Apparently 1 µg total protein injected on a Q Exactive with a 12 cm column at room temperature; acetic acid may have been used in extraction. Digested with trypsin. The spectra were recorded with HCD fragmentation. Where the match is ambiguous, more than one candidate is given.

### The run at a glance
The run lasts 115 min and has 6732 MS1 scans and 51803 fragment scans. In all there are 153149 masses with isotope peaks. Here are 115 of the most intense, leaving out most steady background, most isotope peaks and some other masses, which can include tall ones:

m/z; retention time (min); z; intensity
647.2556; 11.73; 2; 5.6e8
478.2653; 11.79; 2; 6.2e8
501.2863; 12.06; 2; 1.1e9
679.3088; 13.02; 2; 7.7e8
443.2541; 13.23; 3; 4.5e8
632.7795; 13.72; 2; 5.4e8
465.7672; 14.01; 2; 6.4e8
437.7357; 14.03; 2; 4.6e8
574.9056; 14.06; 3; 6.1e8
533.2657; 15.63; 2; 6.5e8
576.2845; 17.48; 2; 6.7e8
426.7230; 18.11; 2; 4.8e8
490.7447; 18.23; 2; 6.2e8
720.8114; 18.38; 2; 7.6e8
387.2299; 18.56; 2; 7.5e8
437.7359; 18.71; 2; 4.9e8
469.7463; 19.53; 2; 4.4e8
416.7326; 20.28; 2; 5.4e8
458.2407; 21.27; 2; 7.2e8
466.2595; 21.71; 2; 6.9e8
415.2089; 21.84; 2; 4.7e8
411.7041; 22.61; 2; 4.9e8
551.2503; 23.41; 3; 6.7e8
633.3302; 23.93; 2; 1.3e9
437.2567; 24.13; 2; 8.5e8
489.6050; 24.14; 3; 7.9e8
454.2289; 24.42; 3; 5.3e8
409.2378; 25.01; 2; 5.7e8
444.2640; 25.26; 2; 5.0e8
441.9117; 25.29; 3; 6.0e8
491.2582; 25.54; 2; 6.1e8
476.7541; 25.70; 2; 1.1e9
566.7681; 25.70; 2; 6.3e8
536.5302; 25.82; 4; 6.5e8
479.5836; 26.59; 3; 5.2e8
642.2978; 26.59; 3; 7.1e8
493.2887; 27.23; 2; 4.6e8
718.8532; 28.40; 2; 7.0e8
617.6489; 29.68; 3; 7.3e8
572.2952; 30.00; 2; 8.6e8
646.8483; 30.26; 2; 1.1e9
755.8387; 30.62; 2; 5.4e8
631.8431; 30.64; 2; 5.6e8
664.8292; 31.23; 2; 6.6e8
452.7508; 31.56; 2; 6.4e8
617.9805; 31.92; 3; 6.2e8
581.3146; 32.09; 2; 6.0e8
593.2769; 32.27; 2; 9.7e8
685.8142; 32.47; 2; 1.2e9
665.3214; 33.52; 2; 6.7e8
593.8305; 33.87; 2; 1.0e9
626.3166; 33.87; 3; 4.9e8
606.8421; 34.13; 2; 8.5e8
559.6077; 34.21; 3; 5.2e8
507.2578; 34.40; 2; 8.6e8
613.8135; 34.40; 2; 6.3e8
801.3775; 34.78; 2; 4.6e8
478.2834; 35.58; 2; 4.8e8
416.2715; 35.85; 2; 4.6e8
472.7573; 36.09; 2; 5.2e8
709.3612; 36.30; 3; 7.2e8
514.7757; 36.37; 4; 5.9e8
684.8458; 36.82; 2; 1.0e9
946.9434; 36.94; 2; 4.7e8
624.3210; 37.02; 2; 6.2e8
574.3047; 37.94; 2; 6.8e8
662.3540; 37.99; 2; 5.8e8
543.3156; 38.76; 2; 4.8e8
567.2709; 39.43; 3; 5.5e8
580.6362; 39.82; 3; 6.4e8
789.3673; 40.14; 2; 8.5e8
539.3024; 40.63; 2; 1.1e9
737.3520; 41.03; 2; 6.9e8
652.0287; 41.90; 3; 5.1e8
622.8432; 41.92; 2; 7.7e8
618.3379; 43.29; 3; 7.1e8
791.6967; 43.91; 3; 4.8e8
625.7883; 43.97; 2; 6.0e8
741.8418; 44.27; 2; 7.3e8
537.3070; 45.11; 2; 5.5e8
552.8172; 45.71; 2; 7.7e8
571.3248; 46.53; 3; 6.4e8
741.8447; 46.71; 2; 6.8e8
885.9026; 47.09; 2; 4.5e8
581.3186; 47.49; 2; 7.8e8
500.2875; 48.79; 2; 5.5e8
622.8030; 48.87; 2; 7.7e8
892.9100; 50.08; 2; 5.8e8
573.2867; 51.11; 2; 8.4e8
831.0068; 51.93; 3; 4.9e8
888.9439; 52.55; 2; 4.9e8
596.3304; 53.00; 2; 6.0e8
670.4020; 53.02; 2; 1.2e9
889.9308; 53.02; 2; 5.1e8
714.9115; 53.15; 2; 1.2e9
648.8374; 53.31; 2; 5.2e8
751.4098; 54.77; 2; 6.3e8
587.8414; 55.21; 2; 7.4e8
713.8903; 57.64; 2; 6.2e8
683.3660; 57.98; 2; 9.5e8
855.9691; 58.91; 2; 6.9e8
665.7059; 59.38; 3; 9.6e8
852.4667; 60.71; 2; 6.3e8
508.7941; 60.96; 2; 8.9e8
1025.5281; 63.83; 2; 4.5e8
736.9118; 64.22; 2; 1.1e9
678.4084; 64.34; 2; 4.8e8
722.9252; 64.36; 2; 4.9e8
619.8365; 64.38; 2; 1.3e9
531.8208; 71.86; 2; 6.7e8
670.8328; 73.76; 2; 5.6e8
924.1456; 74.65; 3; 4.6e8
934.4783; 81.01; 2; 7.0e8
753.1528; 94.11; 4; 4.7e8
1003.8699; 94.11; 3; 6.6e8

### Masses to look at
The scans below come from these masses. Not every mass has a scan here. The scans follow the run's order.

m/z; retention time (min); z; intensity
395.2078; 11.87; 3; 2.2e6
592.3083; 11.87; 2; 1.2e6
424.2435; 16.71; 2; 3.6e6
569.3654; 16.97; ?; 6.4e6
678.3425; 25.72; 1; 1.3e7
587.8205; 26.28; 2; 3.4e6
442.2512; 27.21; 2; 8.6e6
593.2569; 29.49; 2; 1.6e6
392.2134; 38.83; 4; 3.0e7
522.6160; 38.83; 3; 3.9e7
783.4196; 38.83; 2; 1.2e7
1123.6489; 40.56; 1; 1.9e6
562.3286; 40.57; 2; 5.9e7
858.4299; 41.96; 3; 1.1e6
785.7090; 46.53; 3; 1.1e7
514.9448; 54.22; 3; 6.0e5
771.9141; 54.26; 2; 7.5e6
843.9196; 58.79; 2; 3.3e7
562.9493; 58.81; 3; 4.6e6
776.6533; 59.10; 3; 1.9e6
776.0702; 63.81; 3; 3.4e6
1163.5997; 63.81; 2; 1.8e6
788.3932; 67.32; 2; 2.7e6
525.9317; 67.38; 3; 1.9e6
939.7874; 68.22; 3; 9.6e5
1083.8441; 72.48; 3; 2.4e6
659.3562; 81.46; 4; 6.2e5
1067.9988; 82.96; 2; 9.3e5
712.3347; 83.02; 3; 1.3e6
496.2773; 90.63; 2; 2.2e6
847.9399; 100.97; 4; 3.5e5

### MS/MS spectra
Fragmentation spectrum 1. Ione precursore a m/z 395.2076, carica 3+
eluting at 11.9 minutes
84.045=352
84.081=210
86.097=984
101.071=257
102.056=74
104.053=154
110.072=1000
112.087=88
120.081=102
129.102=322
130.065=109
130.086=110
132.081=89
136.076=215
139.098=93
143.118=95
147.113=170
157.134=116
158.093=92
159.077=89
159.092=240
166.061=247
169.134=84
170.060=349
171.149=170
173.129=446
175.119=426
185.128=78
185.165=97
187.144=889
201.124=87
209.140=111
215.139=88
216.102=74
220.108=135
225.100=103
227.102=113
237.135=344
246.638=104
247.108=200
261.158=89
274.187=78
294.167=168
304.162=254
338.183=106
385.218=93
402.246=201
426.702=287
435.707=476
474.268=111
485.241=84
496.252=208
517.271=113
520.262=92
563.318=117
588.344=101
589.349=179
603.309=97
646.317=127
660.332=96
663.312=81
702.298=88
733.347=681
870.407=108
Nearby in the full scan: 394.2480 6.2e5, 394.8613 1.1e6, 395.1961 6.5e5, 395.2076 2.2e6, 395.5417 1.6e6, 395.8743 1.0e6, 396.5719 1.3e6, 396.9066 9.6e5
Call: TLVHSEDQVR (confidence 0.99)
Annotated peaks: 175.119 y1, 274.187 y2, 402.246 y3, 517.271 y4, 646.317 y5, 733.347 y6, 870.407 y7, 435.707 y7^2, 485.241 y8^2, 215.139 b2, 158.093 y1-17, 385.218 y3-17, 426.702 y7-18^2, 187.144 a2, 209.140 int(VH-28), 225.100 int(HS), 237.135 int(VH), 84.045 imm E-18, 86.097 imm L/I, 101.071 imm Q, 102.056 imm E, 110.072 imm H, 112.087 imm R-17

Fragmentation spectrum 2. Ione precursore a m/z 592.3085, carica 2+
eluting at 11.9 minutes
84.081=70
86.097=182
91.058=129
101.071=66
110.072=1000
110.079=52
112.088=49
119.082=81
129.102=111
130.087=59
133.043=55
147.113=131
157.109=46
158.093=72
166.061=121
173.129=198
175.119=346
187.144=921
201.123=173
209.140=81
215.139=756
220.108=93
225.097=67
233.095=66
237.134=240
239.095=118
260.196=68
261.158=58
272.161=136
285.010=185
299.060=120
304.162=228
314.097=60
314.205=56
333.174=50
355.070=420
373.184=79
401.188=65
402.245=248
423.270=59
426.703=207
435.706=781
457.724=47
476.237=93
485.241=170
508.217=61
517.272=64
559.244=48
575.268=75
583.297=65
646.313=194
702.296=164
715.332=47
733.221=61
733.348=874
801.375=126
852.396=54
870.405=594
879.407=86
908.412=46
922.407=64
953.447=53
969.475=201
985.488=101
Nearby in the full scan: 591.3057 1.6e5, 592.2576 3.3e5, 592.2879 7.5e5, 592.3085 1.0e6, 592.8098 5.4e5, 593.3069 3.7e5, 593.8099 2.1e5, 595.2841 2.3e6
The same neutral mass as scan 1, in a different charge state and at about the same time. Shared peaks include that scan's y1, y3, y4, y5, y6, y7, y7^2 and y8^2.
Call: TLVHSEDQVR (confidence 0.99)
Annotated peaks: 175.119 y1, 402.245 y3, 517.272 y4, 646.313 y5, 733.348 y6, 870.405 y7, 435.706 y7^2, 969.475 y8, 485.241 y8^2, 215.139 b2, 314.205 b3, 157.109 y1-18, 158.093 y1-17, 715.332 y6-18, 852.396 y7-18, 426.703 y7-18^2, 476.237 y8-18^2, 187.144 a2, 583.297 p-18^2, 209.140 int(VH-28), 225.097 int(HS), 237.134 int(VH), 86.097 imm L/I, 101.071 imm Q, 110.072 imm H, 112.088 imm R-17

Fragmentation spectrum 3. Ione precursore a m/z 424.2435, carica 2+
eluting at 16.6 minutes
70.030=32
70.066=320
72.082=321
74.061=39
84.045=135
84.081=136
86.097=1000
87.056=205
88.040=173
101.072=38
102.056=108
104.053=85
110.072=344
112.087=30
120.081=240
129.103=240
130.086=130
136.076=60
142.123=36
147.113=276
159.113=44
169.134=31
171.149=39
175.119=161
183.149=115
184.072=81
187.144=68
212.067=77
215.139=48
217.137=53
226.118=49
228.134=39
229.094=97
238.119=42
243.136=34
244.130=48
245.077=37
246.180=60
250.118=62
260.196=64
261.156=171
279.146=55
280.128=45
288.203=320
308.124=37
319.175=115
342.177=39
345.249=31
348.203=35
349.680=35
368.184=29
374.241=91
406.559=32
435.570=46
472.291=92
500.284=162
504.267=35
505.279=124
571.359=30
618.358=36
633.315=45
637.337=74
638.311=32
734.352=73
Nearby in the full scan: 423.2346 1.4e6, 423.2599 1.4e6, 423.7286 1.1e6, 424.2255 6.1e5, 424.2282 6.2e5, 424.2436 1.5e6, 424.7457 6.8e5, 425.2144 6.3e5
Call: PIHPDIR (confidence 0.80)
Annotated peaks: 175.119 y1, 288.203 y2, 500.284 y4, 637.337 y5, 319.175 y5^2, 348.203 b3, 183.149 a2, 70.066 imm P, 86.097 imm L/I, 88.040 imm D, 110.072 imm H, 112.087 imm R-17

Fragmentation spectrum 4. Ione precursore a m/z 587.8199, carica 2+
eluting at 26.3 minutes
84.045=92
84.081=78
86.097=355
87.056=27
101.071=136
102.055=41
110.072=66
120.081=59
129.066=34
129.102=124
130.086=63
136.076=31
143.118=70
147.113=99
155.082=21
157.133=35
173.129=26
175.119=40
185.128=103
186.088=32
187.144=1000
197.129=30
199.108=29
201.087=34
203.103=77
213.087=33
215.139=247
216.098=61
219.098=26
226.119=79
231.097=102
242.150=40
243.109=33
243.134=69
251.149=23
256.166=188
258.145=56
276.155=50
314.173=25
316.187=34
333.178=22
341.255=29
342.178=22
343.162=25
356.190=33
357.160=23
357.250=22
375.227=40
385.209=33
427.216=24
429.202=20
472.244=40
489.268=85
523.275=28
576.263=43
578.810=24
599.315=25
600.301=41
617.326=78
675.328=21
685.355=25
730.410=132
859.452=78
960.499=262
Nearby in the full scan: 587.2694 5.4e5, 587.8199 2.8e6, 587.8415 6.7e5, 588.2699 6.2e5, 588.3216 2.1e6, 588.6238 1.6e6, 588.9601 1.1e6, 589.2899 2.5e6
Call: TLTEIQNVEK (confidence 0.99)
Annotated peaks: 147.113 y1, 276.155 y2, 375.227 y3, 489.268 y4, 617.326 y5, 730.410 y6, 859.452 y7, 960.499 y8, 215.139 b2, 316.187 b3, 129.102 y1-18, 130.086 y1-17, 258.145 y2-18, 472.244 y4-17, 599.315 y5-18, 600.301 y5-17, 197.129 b2-18, 427.216 b4-18, 187.144 a2, 578.810 p-18^2, 203.103 int(TE-28), 213.087 int(TE-18), 231.097 int(TE), 242.150 int(IQ), 243.109 int(QN), 243.134 int(EI), 342.178 int(QNV), 343.162 int(NVE), 356.190 int(IQN), 84.045 imm E-18, 84.081 imm K-17, 86.097 imm L/I, 87.056 imm N, 101.071 imm Q, 102.055 imm E

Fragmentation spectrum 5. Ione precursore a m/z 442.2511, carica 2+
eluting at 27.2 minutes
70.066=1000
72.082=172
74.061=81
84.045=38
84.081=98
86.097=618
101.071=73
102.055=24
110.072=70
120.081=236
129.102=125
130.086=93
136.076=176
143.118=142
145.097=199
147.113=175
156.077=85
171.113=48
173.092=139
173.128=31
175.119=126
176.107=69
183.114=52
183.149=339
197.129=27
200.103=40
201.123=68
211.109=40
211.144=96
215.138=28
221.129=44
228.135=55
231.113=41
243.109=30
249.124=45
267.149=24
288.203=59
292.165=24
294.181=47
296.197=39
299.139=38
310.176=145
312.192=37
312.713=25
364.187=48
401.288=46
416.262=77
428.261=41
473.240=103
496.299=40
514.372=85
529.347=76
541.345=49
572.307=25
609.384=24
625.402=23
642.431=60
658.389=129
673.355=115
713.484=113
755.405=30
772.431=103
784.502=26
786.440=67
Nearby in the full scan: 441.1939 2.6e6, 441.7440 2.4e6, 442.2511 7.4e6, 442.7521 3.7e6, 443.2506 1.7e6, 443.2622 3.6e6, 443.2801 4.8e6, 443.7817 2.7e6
Call: PLTVYYK (confidence 0.99)
Annotated peaks: 147.113 y1, 310.176 y2, 473.240 y3, 572.307 y4, 673.355 y5, 786.440 y6, 211.144 b2, 312.192 b3, 129.102 y1-18, 130.086 y1-17, 292.165 y2-18, 294.181 b3-18, 183.149 a2, 173.128 int(TV-28), 183.114 int(TV-18), 197.129 int(LT-18), 201.123 int(TV), 215.138 int(LT), 364.187 int(TVY), 70.066 imm P, 72.082 imm V, 74.061 imm T, 84.081 imm K-17, 86.097 imm L/I, 136.076 imm Y

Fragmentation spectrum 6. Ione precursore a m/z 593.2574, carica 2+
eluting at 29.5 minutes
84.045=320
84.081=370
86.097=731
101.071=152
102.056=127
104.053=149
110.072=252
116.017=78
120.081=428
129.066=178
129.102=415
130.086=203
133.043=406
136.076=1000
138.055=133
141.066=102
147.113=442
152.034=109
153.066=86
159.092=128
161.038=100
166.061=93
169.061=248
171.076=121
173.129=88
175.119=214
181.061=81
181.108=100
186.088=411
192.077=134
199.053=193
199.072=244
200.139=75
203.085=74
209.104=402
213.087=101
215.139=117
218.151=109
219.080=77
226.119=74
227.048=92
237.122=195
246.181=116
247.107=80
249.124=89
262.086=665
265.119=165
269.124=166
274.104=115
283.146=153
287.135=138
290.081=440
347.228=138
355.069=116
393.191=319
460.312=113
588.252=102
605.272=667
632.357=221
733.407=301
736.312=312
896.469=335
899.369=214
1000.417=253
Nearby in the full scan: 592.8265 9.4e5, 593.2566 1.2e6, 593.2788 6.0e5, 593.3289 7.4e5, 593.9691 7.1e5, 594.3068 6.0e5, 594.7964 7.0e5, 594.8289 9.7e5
Call: GQTYMPDMSR (confidence 0.99)
Annotated peaks: 175.119 y1, 393.191 y3, 605.272 y5, 736.312 y6, 899.369 y7, 1000.417 y8, 186.088 b2, 287.135 b3, 169.061 b2-17, 269.124 b3-18, 84.045 imm Q-17, 101.071 imm Q, 104.053 imm M, 136.076 imm Y

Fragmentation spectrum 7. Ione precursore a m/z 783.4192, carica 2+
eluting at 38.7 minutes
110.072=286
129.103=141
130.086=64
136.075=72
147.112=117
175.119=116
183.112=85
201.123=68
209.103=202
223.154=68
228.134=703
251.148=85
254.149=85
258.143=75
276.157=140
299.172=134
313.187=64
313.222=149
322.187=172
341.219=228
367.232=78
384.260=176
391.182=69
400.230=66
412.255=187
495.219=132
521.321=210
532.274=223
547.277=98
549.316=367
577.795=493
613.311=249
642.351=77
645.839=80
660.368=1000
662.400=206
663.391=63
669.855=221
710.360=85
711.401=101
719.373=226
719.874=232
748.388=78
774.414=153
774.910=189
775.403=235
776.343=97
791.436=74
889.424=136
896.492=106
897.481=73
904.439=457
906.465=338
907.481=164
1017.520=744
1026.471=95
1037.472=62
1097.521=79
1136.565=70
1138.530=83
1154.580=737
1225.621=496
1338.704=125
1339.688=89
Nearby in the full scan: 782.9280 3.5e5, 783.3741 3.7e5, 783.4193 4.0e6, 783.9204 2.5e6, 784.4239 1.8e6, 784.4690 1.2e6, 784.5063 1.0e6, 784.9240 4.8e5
Call: AGVLAHLEDIRDEK (confidence 0.99)
Annotated peaks: 147.112 y1, 276.157 y2, 391.182 y3, 547.277 y4, 660.368 y5, 775.403 y6, 904.439 y7, 1017.520 y8, 1154.580 y9, 577.795 y9^2, 1225.621 y10, 613.311 y10^2, 1338.704 y11, 669.855 y11^2, 228.134 b3, 341.219 b4, 412.255 b5, 549.316 b6, 662.400 b7, 791.436 b8, 906.465 b9, 645.839 b12^2, 710.360 b13^2, 129.103 y1-18, 130.086 y1-17, 258.143 y2-18, 642.351 y5-18, 1136.565 y9-18, 313.222 a4, 384.260 a5, 521.321 a6, 774.414 p-18^2, 774.910 p-17^2, 209.103 int(AH), 223.154 int(HL-28), 251.148 int(HL), 322.187 int(LAH), 495.219 int(HLED), 110.072 imm H

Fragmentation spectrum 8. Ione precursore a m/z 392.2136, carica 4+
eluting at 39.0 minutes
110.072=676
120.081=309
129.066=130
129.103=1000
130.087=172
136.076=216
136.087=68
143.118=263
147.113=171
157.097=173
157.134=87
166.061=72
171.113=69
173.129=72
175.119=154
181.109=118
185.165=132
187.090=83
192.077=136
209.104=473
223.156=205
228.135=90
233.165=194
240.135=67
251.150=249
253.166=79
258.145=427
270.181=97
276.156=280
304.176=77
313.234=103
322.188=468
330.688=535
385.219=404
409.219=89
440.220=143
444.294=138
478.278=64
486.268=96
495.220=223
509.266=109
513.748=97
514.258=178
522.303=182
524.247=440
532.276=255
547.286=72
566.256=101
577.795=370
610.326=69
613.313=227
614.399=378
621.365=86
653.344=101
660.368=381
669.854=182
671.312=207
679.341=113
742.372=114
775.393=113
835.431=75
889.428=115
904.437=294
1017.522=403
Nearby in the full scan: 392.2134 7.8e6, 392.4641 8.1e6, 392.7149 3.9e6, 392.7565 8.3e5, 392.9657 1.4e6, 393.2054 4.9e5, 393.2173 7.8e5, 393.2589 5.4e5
Same neutral mass as scan 7, in a different charge state and at about the same time. Recurring here: scan 7's y4, y5, y6, y7, y8, y9^2, y10^2 and y11^2.
Call: AGVLAHLEDIRDEK (confidence 0.99)
Annotated peaks: 147.113 y1, 276.156 y2, 547.286 y4, 660.368 y5, 330.688 y5^2, 775.393 y6, 904.437 y7, 1017.522 y8, 509.266 y8^2, 577.795 y9^2, 613.313 y10^2, 669.854 y11^2, 129.066 b2, 228.135 b3, 129.103 y1-18, 130.087 y1-17, 258.145 y2-18, 187.090 y3-18^2, 270.181 int(GVL), 322.188 int(LAH), 385.219 int(DIR), 495.220 int(HLED), 110.072 imm H

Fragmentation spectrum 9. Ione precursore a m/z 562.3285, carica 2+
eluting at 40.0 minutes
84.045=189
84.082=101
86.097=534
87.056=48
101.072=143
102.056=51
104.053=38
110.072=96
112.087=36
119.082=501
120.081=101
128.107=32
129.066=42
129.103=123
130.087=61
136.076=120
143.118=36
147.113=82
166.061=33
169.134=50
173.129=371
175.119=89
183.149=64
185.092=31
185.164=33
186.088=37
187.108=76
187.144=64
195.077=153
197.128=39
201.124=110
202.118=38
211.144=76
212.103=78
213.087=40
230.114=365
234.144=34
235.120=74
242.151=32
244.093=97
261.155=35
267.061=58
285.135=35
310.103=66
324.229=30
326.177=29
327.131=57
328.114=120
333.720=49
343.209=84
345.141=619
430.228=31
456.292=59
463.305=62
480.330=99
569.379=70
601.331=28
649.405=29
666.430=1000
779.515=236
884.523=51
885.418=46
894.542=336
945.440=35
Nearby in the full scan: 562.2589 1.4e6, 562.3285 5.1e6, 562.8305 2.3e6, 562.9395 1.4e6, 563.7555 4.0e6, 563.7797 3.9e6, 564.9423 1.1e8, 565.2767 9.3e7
Call: TQDLPLIRPA (confidence 0.99)
Annotated peaks: 187.108 y2, 343.209 y3, 456.292 y4, 569.379 y5, 666.430 y6, 333.720 y6^2, 779.515 y7, 894.542 y8, 230.114 b2, 345.141 b3, 649.405 y6-17, 212.103 b2-18, 213.087 b2-17, 327.131 b3-18, 328.114 b3-17, 202.118 a2, 183.149 int(LP-28), 211.144 int(LP), 244.093 int(QD), 324.229 int(LPL), 480.330 int(PLIR), 84.045 imm Q-17, 86.097 imm L/I, 101.072 imm Q, 112.087 imm R-17

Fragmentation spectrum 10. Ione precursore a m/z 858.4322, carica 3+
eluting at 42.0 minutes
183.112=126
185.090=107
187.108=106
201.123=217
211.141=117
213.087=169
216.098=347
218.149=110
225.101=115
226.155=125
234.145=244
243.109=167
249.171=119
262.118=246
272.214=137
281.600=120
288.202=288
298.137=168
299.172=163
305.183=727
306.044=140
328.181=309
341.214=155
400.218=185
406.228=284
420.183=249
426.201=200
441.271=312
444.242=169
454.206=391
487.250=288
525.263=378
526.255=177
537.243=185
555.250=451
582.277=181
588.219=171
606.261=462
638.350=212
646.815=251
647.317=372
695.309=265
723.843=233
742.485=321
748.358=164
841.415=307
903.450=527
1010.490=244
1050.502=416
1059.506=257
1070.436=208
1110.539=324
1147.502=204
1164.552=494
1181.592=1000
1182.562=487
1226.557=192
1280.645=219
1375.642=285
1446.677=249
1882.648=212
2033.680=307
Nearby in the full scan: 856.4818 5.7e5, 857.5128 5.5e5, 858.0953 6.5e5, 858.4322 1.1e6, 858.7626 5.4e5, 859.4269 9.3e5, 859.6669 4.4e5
Call: KPIYTNGEFNQVATNEQLGYASK as its M+1 isotope (confidence 0.90)
Annotated peaks: 234.145 y2, 305.183 y3, 525.263 y5, 638.350 y6, 1110.539 y10, 1181.592 y11, 1280.645 y12, 226.155 b2, 903.450 b8, 1164.552 b10, 646.815 b11^2, 299.172 int(QVA), 400.218 int(QVAT), 647.317 b11^2 M+1

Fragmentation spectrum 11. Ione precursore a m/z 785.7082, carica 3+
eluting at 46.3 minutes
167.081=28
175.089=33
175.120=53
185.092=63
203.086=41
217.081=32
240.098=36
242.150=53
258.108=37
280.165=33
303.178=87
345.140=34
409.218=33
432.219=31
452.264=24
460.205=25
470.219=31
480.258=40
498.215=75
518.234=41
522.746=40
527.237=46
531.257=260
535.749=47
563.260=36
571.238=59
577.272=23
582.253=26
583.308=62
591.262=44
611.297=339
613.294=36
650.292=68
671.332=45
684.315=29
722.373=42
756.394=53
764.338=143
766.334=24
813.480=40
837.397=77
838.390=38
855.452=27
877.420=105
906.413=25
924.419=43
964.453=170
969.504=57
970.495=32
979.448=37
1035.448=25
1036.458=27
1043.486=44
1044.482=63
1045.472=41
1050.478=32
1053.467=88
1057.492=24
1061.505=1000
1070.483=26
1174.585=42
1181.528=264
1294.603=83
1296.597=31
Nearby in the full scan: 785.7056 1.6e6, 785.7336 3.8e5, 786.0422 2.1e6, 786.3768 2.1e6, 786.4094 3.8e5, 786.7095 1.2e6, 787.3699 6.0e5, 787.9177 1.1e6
Call: MAASHLPESEQIPSLNSMEQR (confidence 0.99)
Annotated peaks: 175.120 y1, 303.178 y2, 432.219 y3, 563.260 y4, 650.292 y5, 764.338 y6, 877.420 y7, 964.453 y8, 1061.505 y9, 531.257 y9^2, 1174.585 y10, 203.086 b2, 498.215 b5, 611.297 b6, 837.397 b8, 924.419 b9, 1053.467 b10, 527.237 b10^2, 1181.528 b11, 591.262 b11^2, 1294.603 b12, 1043.486 y9-18, 1044.482 y9-17, 522.746 y9-17^2, 906.413 b9-18, 1035.448 b10-18, 518.234 b10-18^2, 175.089 a2, 470.219 a5, 167.081 int(PS-18), 185.092 int(PS), 217.081 int(ES), 240.098 int(EQ-18), 242.150 int(QI), 258.108 int(EQ), 345.140 int(SEQ), 409.218 int(ASHL), 571.238 int(PESEQ), 684.315 int(PESEQI), 1036.458 b10-18 M+1

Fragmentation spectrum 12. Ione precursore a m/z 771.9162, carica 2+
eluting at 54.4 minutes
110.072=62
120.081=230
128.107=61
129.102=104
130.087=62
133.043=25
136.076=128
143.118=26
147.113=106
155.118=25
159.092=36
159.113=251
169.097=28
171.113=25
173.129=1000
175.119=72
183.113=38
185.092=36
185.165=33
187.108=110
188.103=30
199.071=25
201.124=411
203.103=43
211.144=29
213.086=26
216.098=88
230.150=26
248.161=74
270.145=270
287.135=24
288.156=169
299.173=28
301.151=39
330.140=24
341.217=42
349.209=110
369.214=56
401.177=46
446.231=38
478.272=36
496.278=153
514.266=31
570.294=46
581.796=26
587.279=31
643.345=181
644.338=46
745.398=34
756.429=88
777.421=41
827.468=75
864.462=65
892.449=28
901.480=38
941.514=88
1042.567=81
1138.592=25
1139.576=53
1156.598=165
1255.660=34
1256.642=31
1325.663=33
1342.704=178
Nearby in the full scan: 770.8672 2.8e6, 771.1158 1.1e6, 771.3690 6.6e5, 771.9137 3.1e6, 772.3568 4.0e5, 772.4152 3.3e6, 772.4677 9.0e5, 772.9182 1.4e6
Call: TVSVNTNALFFTTK (confidence 0.99)
Annotated peaks: 147.113 y1, 248.161 y2, 349.209 y3, 496.278 y4, 643.345 y5, 756.429 y6, 827.468 y7, 941.514 y8, 1042.567 y9, 1156.598 y10, 1255.660 y11, 1342.704 y12, 201.124 b2, 288.156 b3, 129.102 y1-18, 130.087 y1-17, 230.150 y2-18, 1138.592 y10-18, 1139.576 y10-17, 570.294 y10-17^2, 1325.663 y12-17, 183.113 b2-18, 270.145 b3-18, 369.214 b4-18, 173.129 a2, 159.113 int(VS-28), 169.097 int(VS-18), 185.092 int(TT-18), 187.108 int(VS), 188.103 int(NT-28), 203.103 int(TT), 216.098 int(NT), 287.135 int(TNA), 299.173 int(NAL), 301.151 int(SVN), 330.140 int(NTN), 401.177 int(NTNA), 120.081 imm F

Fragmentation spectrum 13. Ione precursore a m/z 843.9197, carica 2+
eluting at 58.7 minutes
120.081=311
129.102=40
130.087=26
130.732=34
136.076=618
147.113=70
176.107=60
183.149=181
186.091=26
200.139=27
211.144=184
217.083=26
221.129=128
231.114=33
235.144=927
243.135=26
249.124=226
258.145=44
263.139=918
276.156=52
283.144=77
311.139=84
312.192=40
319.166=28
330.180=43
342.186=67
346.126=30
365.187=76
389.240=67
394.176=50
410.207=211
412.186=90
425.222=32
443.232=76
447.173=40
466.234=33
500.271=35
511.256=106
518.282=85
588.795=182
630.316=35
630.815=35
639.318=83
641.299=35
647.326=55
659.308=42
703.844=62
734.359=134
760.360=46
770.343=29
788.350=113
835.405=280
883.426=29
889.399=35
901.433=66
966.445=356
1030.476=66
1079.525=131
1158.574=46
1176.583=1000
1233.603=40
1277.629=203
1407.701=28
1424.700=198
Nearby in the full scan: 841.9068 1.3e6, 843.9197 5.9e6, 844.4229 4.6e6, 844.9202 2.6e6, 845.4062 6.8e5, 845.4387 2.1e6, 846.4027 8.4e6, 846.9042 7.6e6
Call: VYFTPLMTSEELEK (confidence 0.99)
Annotated peaks: 147.113 y1, 276.156 y2, 389.240 y3, 518.282 y4, 647.326 y5, 734.359 y6, 835.405 y7, 966.445 y8, 1079.525 y9, 1176.583 y10, 588.795 y10^2, 1277.629 y11, 639.318 y11^2, 1424.700 y12, 263.139 b2, 410.207 b3, 511.256 b4, 129.102 y1-18, 130.087 y1-17, 258.145 y2-18, 500.271 y4-18, 1158.574 y10-18, 630.316 y11-18^2, 703.844 y12-18^2, 235.144 a2, 183.149 int(PL-28), 211.144 int(PL), 217.083 int(SE), 221.129 int(FT-28), 231.114 int(FT-18), 243.135 int(EL), 249.124 int(FT), 283.144 int(YF-28), 311.139 int(YF), 312.192 int(TPL), 342.186 int(PLM), 346.126 int(SEE), 394.176 int(YFT-18), 412.186 int(YFT), 443.232 int(TPLM), 447.173 int(TSEE), 659.308 int(PLMTSE), 120.081 imm F, 136.076 imm Y, 630.815 y11-18^2 M+1

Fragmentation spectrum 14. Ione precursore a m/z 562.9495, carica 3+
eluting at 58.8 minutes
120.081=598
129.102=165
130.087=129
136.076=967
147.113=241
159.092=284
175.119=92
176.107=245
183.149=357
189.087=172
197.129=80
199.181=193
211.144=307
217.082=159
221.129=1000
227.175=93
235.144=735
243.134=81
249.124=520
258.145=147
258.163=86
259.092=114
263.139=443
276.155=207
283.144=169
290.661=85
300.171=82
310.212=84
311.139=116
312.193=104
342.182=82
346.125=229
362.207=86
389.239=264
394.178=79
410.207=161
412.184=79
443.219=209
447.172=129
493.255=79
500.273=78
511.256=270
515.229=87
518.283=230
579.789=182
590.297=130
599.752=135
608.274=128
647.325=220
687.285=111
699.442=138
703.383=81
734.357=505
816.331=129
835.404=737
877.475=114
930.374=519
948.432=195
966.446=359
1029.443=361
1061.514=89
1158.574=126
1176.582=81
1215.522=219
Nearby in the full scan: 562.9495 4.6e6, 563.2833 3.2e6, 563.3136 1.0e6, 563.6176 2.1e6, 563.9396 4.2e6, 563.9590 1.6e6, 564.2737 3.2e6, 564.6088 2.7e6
Same neutral mass as scan 13, in a different charge state and at about the same time. Recurring here: scan 13's y2, y3, y4, y5, y6, y7, y8 and y10.
Call: VYFTPLMTSEELEK (confidence 0.99)
Annotated peaks: 147.113 y1, 276.155 y2, 389.239 y3, 518.283 y4, 647.325 y5, 734.357 y6, 835.404 y7, 966.446 y8, 1176.582 y10, 263.139 b2, 410.207 b3, 511.256 b4, 129.102 y1-18, 130.087 y1-17, 258.145 y2-18, 500.273 y4-18, 948.432 y8-18, 1061.514 y9-18, 1158.574 y10-18, 579.789 y10-18^2, 590.297 b5-18, 703.383 b6-18, 235.144 a2, 183.149 int(PL-28), 189.087 int(TS), 211.144 int(PL), 217.082 int(SE), 243.134 int(EL), 259.092 int(EE), 283.144 int(YF-28), 311.139 int(YF), 312.193 int(TPL), 342.182 int(PLM), 346.125 int(SEE), 394.178 int(YFT-18), 412.184 int(YFT), 447.172 int(TSEE), 120.081 imm F, 136.076 imm Y
Likely also present: TFLIWVNEEDHMR, 3+, precursor 563.94. Ions: 175.119 y1, 249.124 b2, 362.207 b3, 443.219 y3, 687.285 y5, 816.331 y6, 930.374 y7, 1029.443 y8, 1215.522 y9

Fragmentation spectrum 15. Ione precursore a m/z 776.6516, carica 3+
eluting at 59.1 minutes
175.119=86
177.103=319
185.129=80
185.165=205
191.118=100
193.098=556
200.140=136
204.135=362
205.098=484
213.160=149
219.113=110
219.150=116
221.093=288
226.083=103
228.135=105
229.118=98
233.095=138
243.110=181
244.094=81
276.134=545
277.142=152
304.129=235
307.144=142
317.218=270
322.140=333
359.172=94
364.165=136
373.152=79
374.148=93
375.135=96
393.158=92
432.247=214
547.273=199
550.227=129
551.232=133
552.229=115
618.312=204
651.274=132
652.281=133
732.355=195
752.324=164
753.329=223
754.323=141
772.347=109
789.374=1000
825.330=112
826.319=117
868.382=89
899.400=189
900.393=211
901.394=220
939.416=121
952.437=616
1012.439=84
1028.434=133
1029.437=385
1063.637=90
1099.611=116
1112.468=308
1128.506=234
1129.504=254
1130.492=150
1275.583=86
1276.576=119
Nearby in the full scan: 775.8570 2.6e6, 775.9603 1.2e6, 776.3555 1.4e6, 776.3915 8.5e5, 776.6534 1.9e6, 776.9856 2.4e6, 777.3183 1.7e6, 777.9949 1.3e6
Call: GYTMENFMNQC[+57.0215]YGNADDLGK (confidence 0.99)
Annotated peaks: 204.135 y2, 317.218 y3, 432.247 y4, 547.273 y5, 618.312 y6, 732.355 y7, 789.374 y8, 952.437 y9, 1112.468 y10, 221.093 b2, 322.140 b3, 772.347 y8-17, 304.129 b3-18, 825.330 b7-18, 193.098 a2, 226.083 int(EN-18), 229.118 int(DL), 233.095 int(TM), 243.110 int(NQ), 244.094 int(EN), 374.148 int(MNQ), 375.135 int(MEN), 393.158 int(NFM)

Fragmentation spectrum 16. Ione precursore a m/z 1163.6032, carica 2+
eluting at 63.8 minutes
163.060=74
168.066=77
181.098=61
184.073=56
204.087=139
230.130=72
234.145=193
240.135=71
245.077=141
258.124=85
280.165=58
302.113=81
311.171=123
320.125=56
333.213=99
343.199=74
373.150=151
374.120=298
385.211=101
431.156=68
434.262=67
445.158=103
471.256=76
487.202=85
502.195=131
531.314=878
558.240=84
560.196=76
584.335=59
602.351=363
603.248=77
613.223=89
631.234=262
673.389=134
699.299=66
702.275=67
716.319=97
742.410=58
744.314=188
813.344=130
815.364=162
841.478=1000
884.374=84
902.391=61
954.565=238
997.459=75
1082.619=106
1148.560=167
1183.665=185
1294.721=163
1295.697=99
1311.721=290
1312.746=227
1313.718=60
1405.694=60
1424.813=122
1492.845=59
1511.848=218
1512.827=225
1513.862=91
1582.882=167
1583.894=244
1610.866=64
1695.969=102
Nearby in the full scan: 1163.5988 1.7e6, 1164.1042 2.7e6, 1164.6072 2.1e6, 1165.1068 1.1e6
Call: AWDEEIASIQTQLPAAAPTVSK (confidence 0.99)
Annotated peaks: 234.145 y2, 333.213 y3, 434.262 y4, 531.314 y5, 602.351 y6, 673.389 y7, 841.478 y9, 954.565 y10, 1082.619 y11, 1183.665 y12, 1311.721 y13, 1424.813 y14, 1511.848 y15, 1582.882 y16, 1695.969 y17, 258.124 b2, 373.150 b3, 502.195 b4, 631.234 b5, 744.314 b6, 815.364 b7, 902.391 b8, 584.335 y6-18, 613.223 b5-18, 884.374 b8-18, 997.459 b9-18, 230.130 a2, 240.135 int(PAA), 245.077 int(DE), 302.113 int(WD), 311.171 int(PAAA), 343.199 int(IQT), 374.120 int(DEE), 385.211 int(PTVS), 431.156 int(WDE), 471.256 int(IQTQ), 487.202 int(DEEI), 560.196 int(WDEE), 1583.894 y16 M+1

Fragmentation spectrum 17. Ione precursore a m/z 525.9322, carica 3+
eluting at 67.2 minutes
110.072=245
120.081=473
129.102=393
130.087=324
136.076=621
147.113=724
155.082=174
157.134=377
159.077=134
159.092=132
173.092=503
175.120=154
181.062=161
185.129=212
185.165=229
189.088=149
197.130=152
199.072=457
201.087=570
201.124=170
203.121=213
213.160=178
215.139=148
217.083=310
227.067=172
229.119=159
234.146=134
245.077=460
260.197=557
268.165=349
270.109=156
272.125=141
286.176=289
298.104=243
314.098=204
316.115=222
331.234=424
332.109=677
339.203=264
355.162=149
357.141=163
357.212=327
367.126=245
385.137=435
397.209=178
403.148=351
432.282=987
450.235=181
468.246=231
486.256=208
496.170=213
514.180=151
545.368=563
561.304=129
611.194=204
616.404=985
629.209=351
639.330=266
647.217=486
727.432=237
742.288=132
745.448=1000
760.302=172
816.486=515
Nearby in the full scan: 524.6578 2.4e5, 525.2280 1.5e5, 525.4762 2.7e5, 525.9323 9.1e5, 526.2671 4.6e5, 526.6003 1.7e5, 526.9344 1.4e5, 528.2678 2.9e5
Call: EDASEDLAEAITAIK (confidence 0.99)
Annotated peaks: 147.113 y1, 260.197 y2, 331.234 y3, 432.282 y4, 545.368 y5, 616.404 y6, 745.448 y7, 816.486 y8, 245.077 b2, 316.115 b3, 403.148 b4, 647.217 b6, 760.302 b7, 129.102 y1-18, 130.087 y1-17, 727.432 y7-18, 227.067 b2-18, 298.104 b3-18, 385.137 b4-18, 514.180 b5-18, 629.209 b6-18, 742.288 b7-18, 217.083 a2, 155.082 int(TA-18), 157.134 int(LA-28), 159.077 int(AS), 173.092 int(TA), 185.129 int(LA), 197.130 int(IT-18), 201.087 int(AE), 201.124 int(DL-28), 215.139 int(IT), 229.119 int(DL), 268.165 int(AIT-18), 272.125 int(AEA), 286.176 int(AIT), 314.098 int(SED-18), 332.109 int(SED), 357.212 int(AITA)

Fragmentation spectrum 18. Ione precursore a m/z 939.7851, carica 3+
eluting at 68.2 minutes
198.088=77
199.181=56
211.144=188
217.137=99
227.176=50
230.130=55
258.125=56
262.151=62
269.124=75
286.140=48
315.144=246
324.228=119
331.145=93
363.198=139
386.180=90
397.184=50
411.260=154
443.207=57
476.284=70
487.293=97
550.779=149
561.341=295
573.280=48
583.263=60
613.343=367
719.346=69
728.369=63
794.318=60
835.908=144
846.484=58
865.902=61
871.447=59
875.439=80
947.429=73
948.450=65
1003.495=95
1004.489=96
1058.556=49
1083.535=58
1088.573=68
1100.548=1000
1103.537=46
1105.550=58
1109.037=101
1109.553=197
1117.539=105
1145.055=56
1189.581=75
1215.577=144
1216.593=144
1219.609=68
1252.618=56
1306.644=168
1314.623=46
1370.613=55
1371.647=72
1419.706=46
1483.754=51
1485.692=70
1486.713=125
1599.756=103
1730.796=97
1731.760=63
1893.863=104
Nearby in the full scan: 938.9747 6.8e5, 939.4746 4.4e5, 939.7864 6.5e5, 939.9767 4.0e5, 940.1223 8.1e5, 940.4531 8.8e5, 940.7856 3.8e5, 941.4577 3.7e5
Call: GAWAGSAPLIYMNGGGVDPGAFDHITSR (confidence 0.99)
Annotated peaks: 262.151 y2, 363.198 y3, 476.284 y4, 613.343 y5, 728.369 y6, 875.439 y7, 1003.495 y9, 1100.548 y10, 550.779 y10^2, 1215.577 y11, 1371.647 y13, 1485.692 y15, 1599.756 y16, 1730.796 y17, 865.902 y17^2, 1893.863 y18, 947.429 y18^2, 1109.037 y21^2, 1216.593 y24^2, 315.144 b3, 386.180 b4, 443.207 b5, 230.130 y4-17^2, 1083.535 y10-17, 583.263 b7-18, 199.181 int(LI-28), 211.144 int(PL), 227.176 int(LI), 258.125 int(AW), 324.228 int(PLI), 487.293 int(PLIY)

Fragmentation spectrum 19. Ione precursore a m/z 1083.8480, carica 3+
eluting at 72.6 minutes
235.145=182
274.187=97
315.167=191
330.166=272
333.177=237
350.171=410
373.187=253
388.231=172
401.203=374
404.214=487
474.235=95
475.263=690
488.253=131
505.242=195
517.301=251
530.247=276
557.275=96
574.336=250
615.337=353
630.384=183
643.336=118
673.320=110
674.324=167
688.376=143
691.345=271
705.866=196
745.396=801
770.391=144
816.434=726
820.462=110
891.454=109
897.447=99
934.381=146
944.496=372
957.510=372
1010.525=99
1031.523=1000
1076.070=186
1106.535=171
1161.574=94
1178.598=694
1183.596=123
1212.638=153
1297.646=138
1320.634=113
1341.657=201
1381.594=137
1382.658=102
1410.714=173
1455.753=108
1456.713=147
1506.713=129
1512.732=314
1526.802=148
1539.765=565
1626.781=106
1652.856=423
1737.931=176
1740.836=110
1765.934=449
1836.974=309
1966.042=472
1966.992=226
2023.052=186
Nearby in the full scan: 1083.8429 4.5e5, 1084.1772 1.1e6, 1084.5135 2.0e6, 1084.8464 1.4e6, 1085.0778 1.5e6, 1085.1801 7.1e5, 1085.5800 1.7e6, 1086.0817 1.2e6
Call: SVYVGNAPFQTTEDDLGNYFSQAGNVSNVR (confidence 0.99)
Annotated peaks: 274.187 y2, 388.231 y3, 475.263 y4, 574.336 y5, 688.376 y6, 745.396 y7, 816.434 y8, 944.496 y9, 1031.523 y10, 1178.598 y11, 1341.657 y12, 1512.732 y14, 1740.836 y16, 350.171 b3, 691.345 b7, 1161.574 y11-17, 488.253 b5-18, 674.324 b7-17, 770.391 b8-18, 373.187 int(PFQ), 474.235 int(PFQT)

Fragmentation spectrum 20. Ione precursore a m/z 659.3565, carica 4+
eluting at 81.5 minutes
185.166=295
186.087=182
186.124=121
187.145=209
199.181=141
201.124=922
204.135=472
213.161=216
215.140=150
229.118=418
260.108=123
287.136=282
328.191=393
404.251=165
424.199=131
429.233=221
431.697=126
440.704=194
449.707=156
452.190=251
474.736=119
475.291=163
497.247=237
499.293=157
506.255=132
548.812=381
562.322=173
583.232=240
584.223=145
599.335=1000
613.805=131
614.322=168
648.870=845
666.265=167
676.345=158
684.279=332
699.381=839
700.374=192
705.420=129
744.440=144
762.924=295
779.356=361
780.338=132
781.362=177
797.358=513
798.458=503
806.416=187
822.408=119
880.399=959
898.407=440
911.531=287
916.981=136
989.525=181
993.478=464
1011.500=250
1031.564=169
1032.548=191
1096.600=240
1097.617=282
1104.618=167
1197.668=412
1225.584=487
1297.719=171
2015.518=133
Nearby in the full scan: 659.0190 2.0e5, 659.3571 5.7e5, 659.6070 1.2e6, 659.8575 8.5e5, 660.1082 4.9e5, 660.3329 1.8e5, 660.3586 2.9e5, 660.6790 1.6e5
Call: ADQHMTITLVDIVTGQIVHSASIGK (confidence 0.99)
Annotated peaks: 204.135 y2, 404.251 y4, 475.291 y5, 562.322 y6, 699.381 y7, 798.458 y8, 911.531 y9, 1096.600 y11, 548.812 y11^2, 1197.668 y12, 599.335 y12^2, 648.870 y13^2, 705.420 y14^2, 762.924 y15^2, 452.190 b4, 583.232 b5, 684.279 b6, 797.358 b7, 898.407 b8, 449.707 b8^2, 1011.500 b9, 506.255 b9^2, 1225.584 b11, 186.124 y2-18, 666.265 b6-18, 779.356 b7-18, 780.338 b7-17, 880.399 b8-18, 440.704 b8-18^2, 993.478 b9-18, 497.247 b9-18^2, 287.136 a3, 424.199 a4, 185.166 int(LV-28), 186.087 int(GQ), 187.145 int(TI-28), 201.124 int(VT), 213.161 int(LV), 215.140 int(TI), 229.118 int(DI), 328.191 int(LVD), 429.233 int(TLVD)

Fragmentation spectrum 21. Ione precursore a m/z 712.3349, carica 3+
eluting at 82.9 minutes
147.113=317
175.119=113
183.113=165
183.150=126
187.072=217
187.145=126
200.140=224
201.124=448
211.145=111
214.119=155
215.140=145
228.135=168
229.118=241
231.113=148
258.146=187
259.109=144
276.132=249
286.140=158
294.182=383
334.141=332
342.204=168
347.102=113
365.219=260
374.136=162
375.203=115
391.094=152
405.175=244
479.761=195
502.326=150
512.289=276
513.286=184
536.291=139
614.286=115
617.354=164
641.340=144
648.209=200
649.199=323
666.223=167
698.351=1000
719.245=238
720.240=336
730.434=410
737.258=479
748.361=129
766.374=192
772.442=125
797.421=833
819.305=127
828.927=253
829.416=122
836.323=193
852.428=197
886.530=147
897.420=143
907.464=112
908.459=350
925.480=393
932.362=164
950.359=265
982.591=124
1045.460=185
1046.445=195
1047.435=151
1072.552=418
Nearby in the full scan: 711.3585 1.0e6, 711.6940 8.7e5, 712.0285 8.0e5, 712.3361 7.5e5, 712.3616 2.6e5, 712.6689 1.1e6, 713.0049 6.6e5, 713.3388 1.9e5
Call: QFDC[+57.0215]DAVNLFQVGEFAFK (confidence 0.99)
Annotated peaks: 147.113 y1, 294.182 y2, 365.219 y3, 183.113 y3^2, 512.289 y4, 641.340 y5, 698.351 y6, 797.421 y7, 925.480 y8, 1072.552 y9, 276.132 b2, 666.223 b5, 737.258 b6, 836.323 b7, 950.359 b8, 907.464 y8-18, 908.459 y8-17, 259.109 b2-17, 374.136 b3-17, 648.209 b5-18, 649.199 b5-17, 719.245 b6-18, 720.240 b6-17, 819.305 b7-17, 932.362 b8-18, 187.072 int(DA), 200.140 int(NL-28), 214.119 int(VN), 228.135 int(NL), 334.141 int(GEF), 347.102 int(C[+57.0215]DA), 375.203 int(NLF), 391.094 int(DC[+57.0215]D), 405.175 int(GEFA)
Likely also present: DLGIHTEMFSDGVLDLIEK, 3+, precursor 711.36. Ions: 229.118 b2, 286.140 b3, 502.326 y4, 617.354 y5, 730.434 y6, 766.374 b7, 886.530 y8, 897.420 b8

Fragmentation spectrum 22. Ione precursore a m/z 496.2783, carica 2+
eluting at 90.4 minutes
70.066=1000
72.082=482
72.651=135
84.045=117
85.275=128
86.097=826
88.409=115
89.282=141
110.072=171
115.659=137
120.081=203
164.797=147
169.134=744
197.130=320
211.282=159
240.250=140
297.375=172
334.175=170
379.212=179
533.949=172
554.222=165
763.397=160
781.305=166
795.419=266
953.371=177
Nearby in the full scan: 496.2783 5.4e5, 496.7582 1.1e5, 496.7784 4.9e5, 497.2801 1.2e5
Call: no peptide assigned

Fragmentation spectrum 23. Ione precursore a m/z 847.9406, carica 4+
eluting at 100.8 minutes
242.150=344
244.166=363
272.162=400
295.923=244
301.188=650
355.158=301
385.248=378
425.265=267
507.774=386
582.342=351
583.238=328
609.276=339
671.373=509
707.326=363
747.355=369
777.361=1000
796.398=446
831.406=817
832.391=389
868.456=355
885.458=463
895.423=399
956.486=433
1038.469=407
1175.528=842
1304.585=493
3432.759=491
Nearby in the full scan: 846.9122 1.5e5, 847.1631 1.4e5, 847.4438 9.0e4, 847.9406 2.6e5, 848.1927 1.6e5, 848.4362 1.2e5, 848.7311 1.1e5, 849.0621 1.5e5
Call: TVLQMSAATALANWSLALLQQSEQC[+57.0215]EQLGPK as its M+2 isotope (confidence 0.45) / TVLQMSAATALANWSLALLQQ[+0.9840]SEQC[+57.0215]EQLGPK as its M+1 isotope (confidence 0.10)
Deamidation and a 13C precursor both add about 1 Da.
Annotated peaks (first sequence): 244.166 y2, 301.188 y3, 671.373 y6, 831.406 y7, 1175.528 y10, 707.326 y12-18^2, 885.458 b9-18, 956.486 b10-18, 272.162 int(SLA), 385.248 int(SLAL)

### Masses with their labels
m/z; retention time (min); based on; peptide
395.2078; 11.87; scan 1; TLVHSEDQVR
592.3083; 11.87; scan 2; TLVHSEDQVR
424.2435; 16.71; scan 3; PIHPDIR (uncertain)
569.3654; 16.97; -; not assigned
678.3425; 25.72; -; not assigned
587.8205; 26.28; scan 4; TLTEIQNVEK
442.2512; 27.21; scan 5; PLTVYYK
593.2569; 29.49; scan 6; GQTYMPDMSR
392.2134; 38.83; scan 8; AGVLAHLEDIRDEK
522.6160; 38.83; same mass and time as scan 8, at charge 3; AGVLAHLEDIRDEK
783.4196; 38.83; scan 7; AGVLAHLEDIRDEK
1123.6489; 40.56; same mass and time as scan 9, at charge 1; TQDLPLIRPA
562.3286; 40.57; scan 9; TQDLPLIRPA
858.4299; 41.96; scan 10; KPIYTNGEFNQVATNEQLGYASK as its M+1 isotope
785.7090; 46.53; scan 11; MAASHLPESEQIPSLNSMEQR
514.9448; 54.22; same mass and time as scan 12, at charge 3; TVSVNTNALFFTTK
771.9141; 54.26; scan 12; TVSVNTNALFFTTK
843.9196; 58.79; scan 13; VYFTPLMTSEELEK
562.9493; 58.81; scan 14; VYFTPLMTSEELEK
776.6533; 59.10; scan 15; GYTMENFMNQC[+57.0215]YGNADDLGK
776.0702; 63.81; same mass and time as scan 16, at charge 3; AWDEEIASIQTQLPAAAPTVSK
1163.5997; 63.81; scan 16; AWDEEIASIQTQLPAAAPTVSK
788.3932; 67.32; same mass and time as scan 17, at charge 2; EDASEDLAEAITAIK
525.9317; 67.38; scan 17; EDASEDLAEAITAIK
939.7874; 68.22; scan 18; GAWAGSAPLIYMNGGGVDPGAFDHITSR
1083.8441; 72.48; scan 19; SVYVGNAPFQTTEDDLGNYFSQAGNVSNVR
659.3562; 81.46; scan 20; ADQHMTITLVDIVTGQIVHSASIGK
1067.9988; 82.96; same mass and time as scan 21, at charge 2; QFDC[+57.0215]DAVNLFQVGEFAFK
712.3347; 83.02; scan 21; QFDC[+57.0215]DAVNLFQVGEFAFK
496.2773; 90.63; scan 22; not assigned
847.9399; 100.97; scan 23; TVLQMSAATALANWSLALLQQSEQC[+57.0215]EQLGPK as its M+2 isotope (only a guess)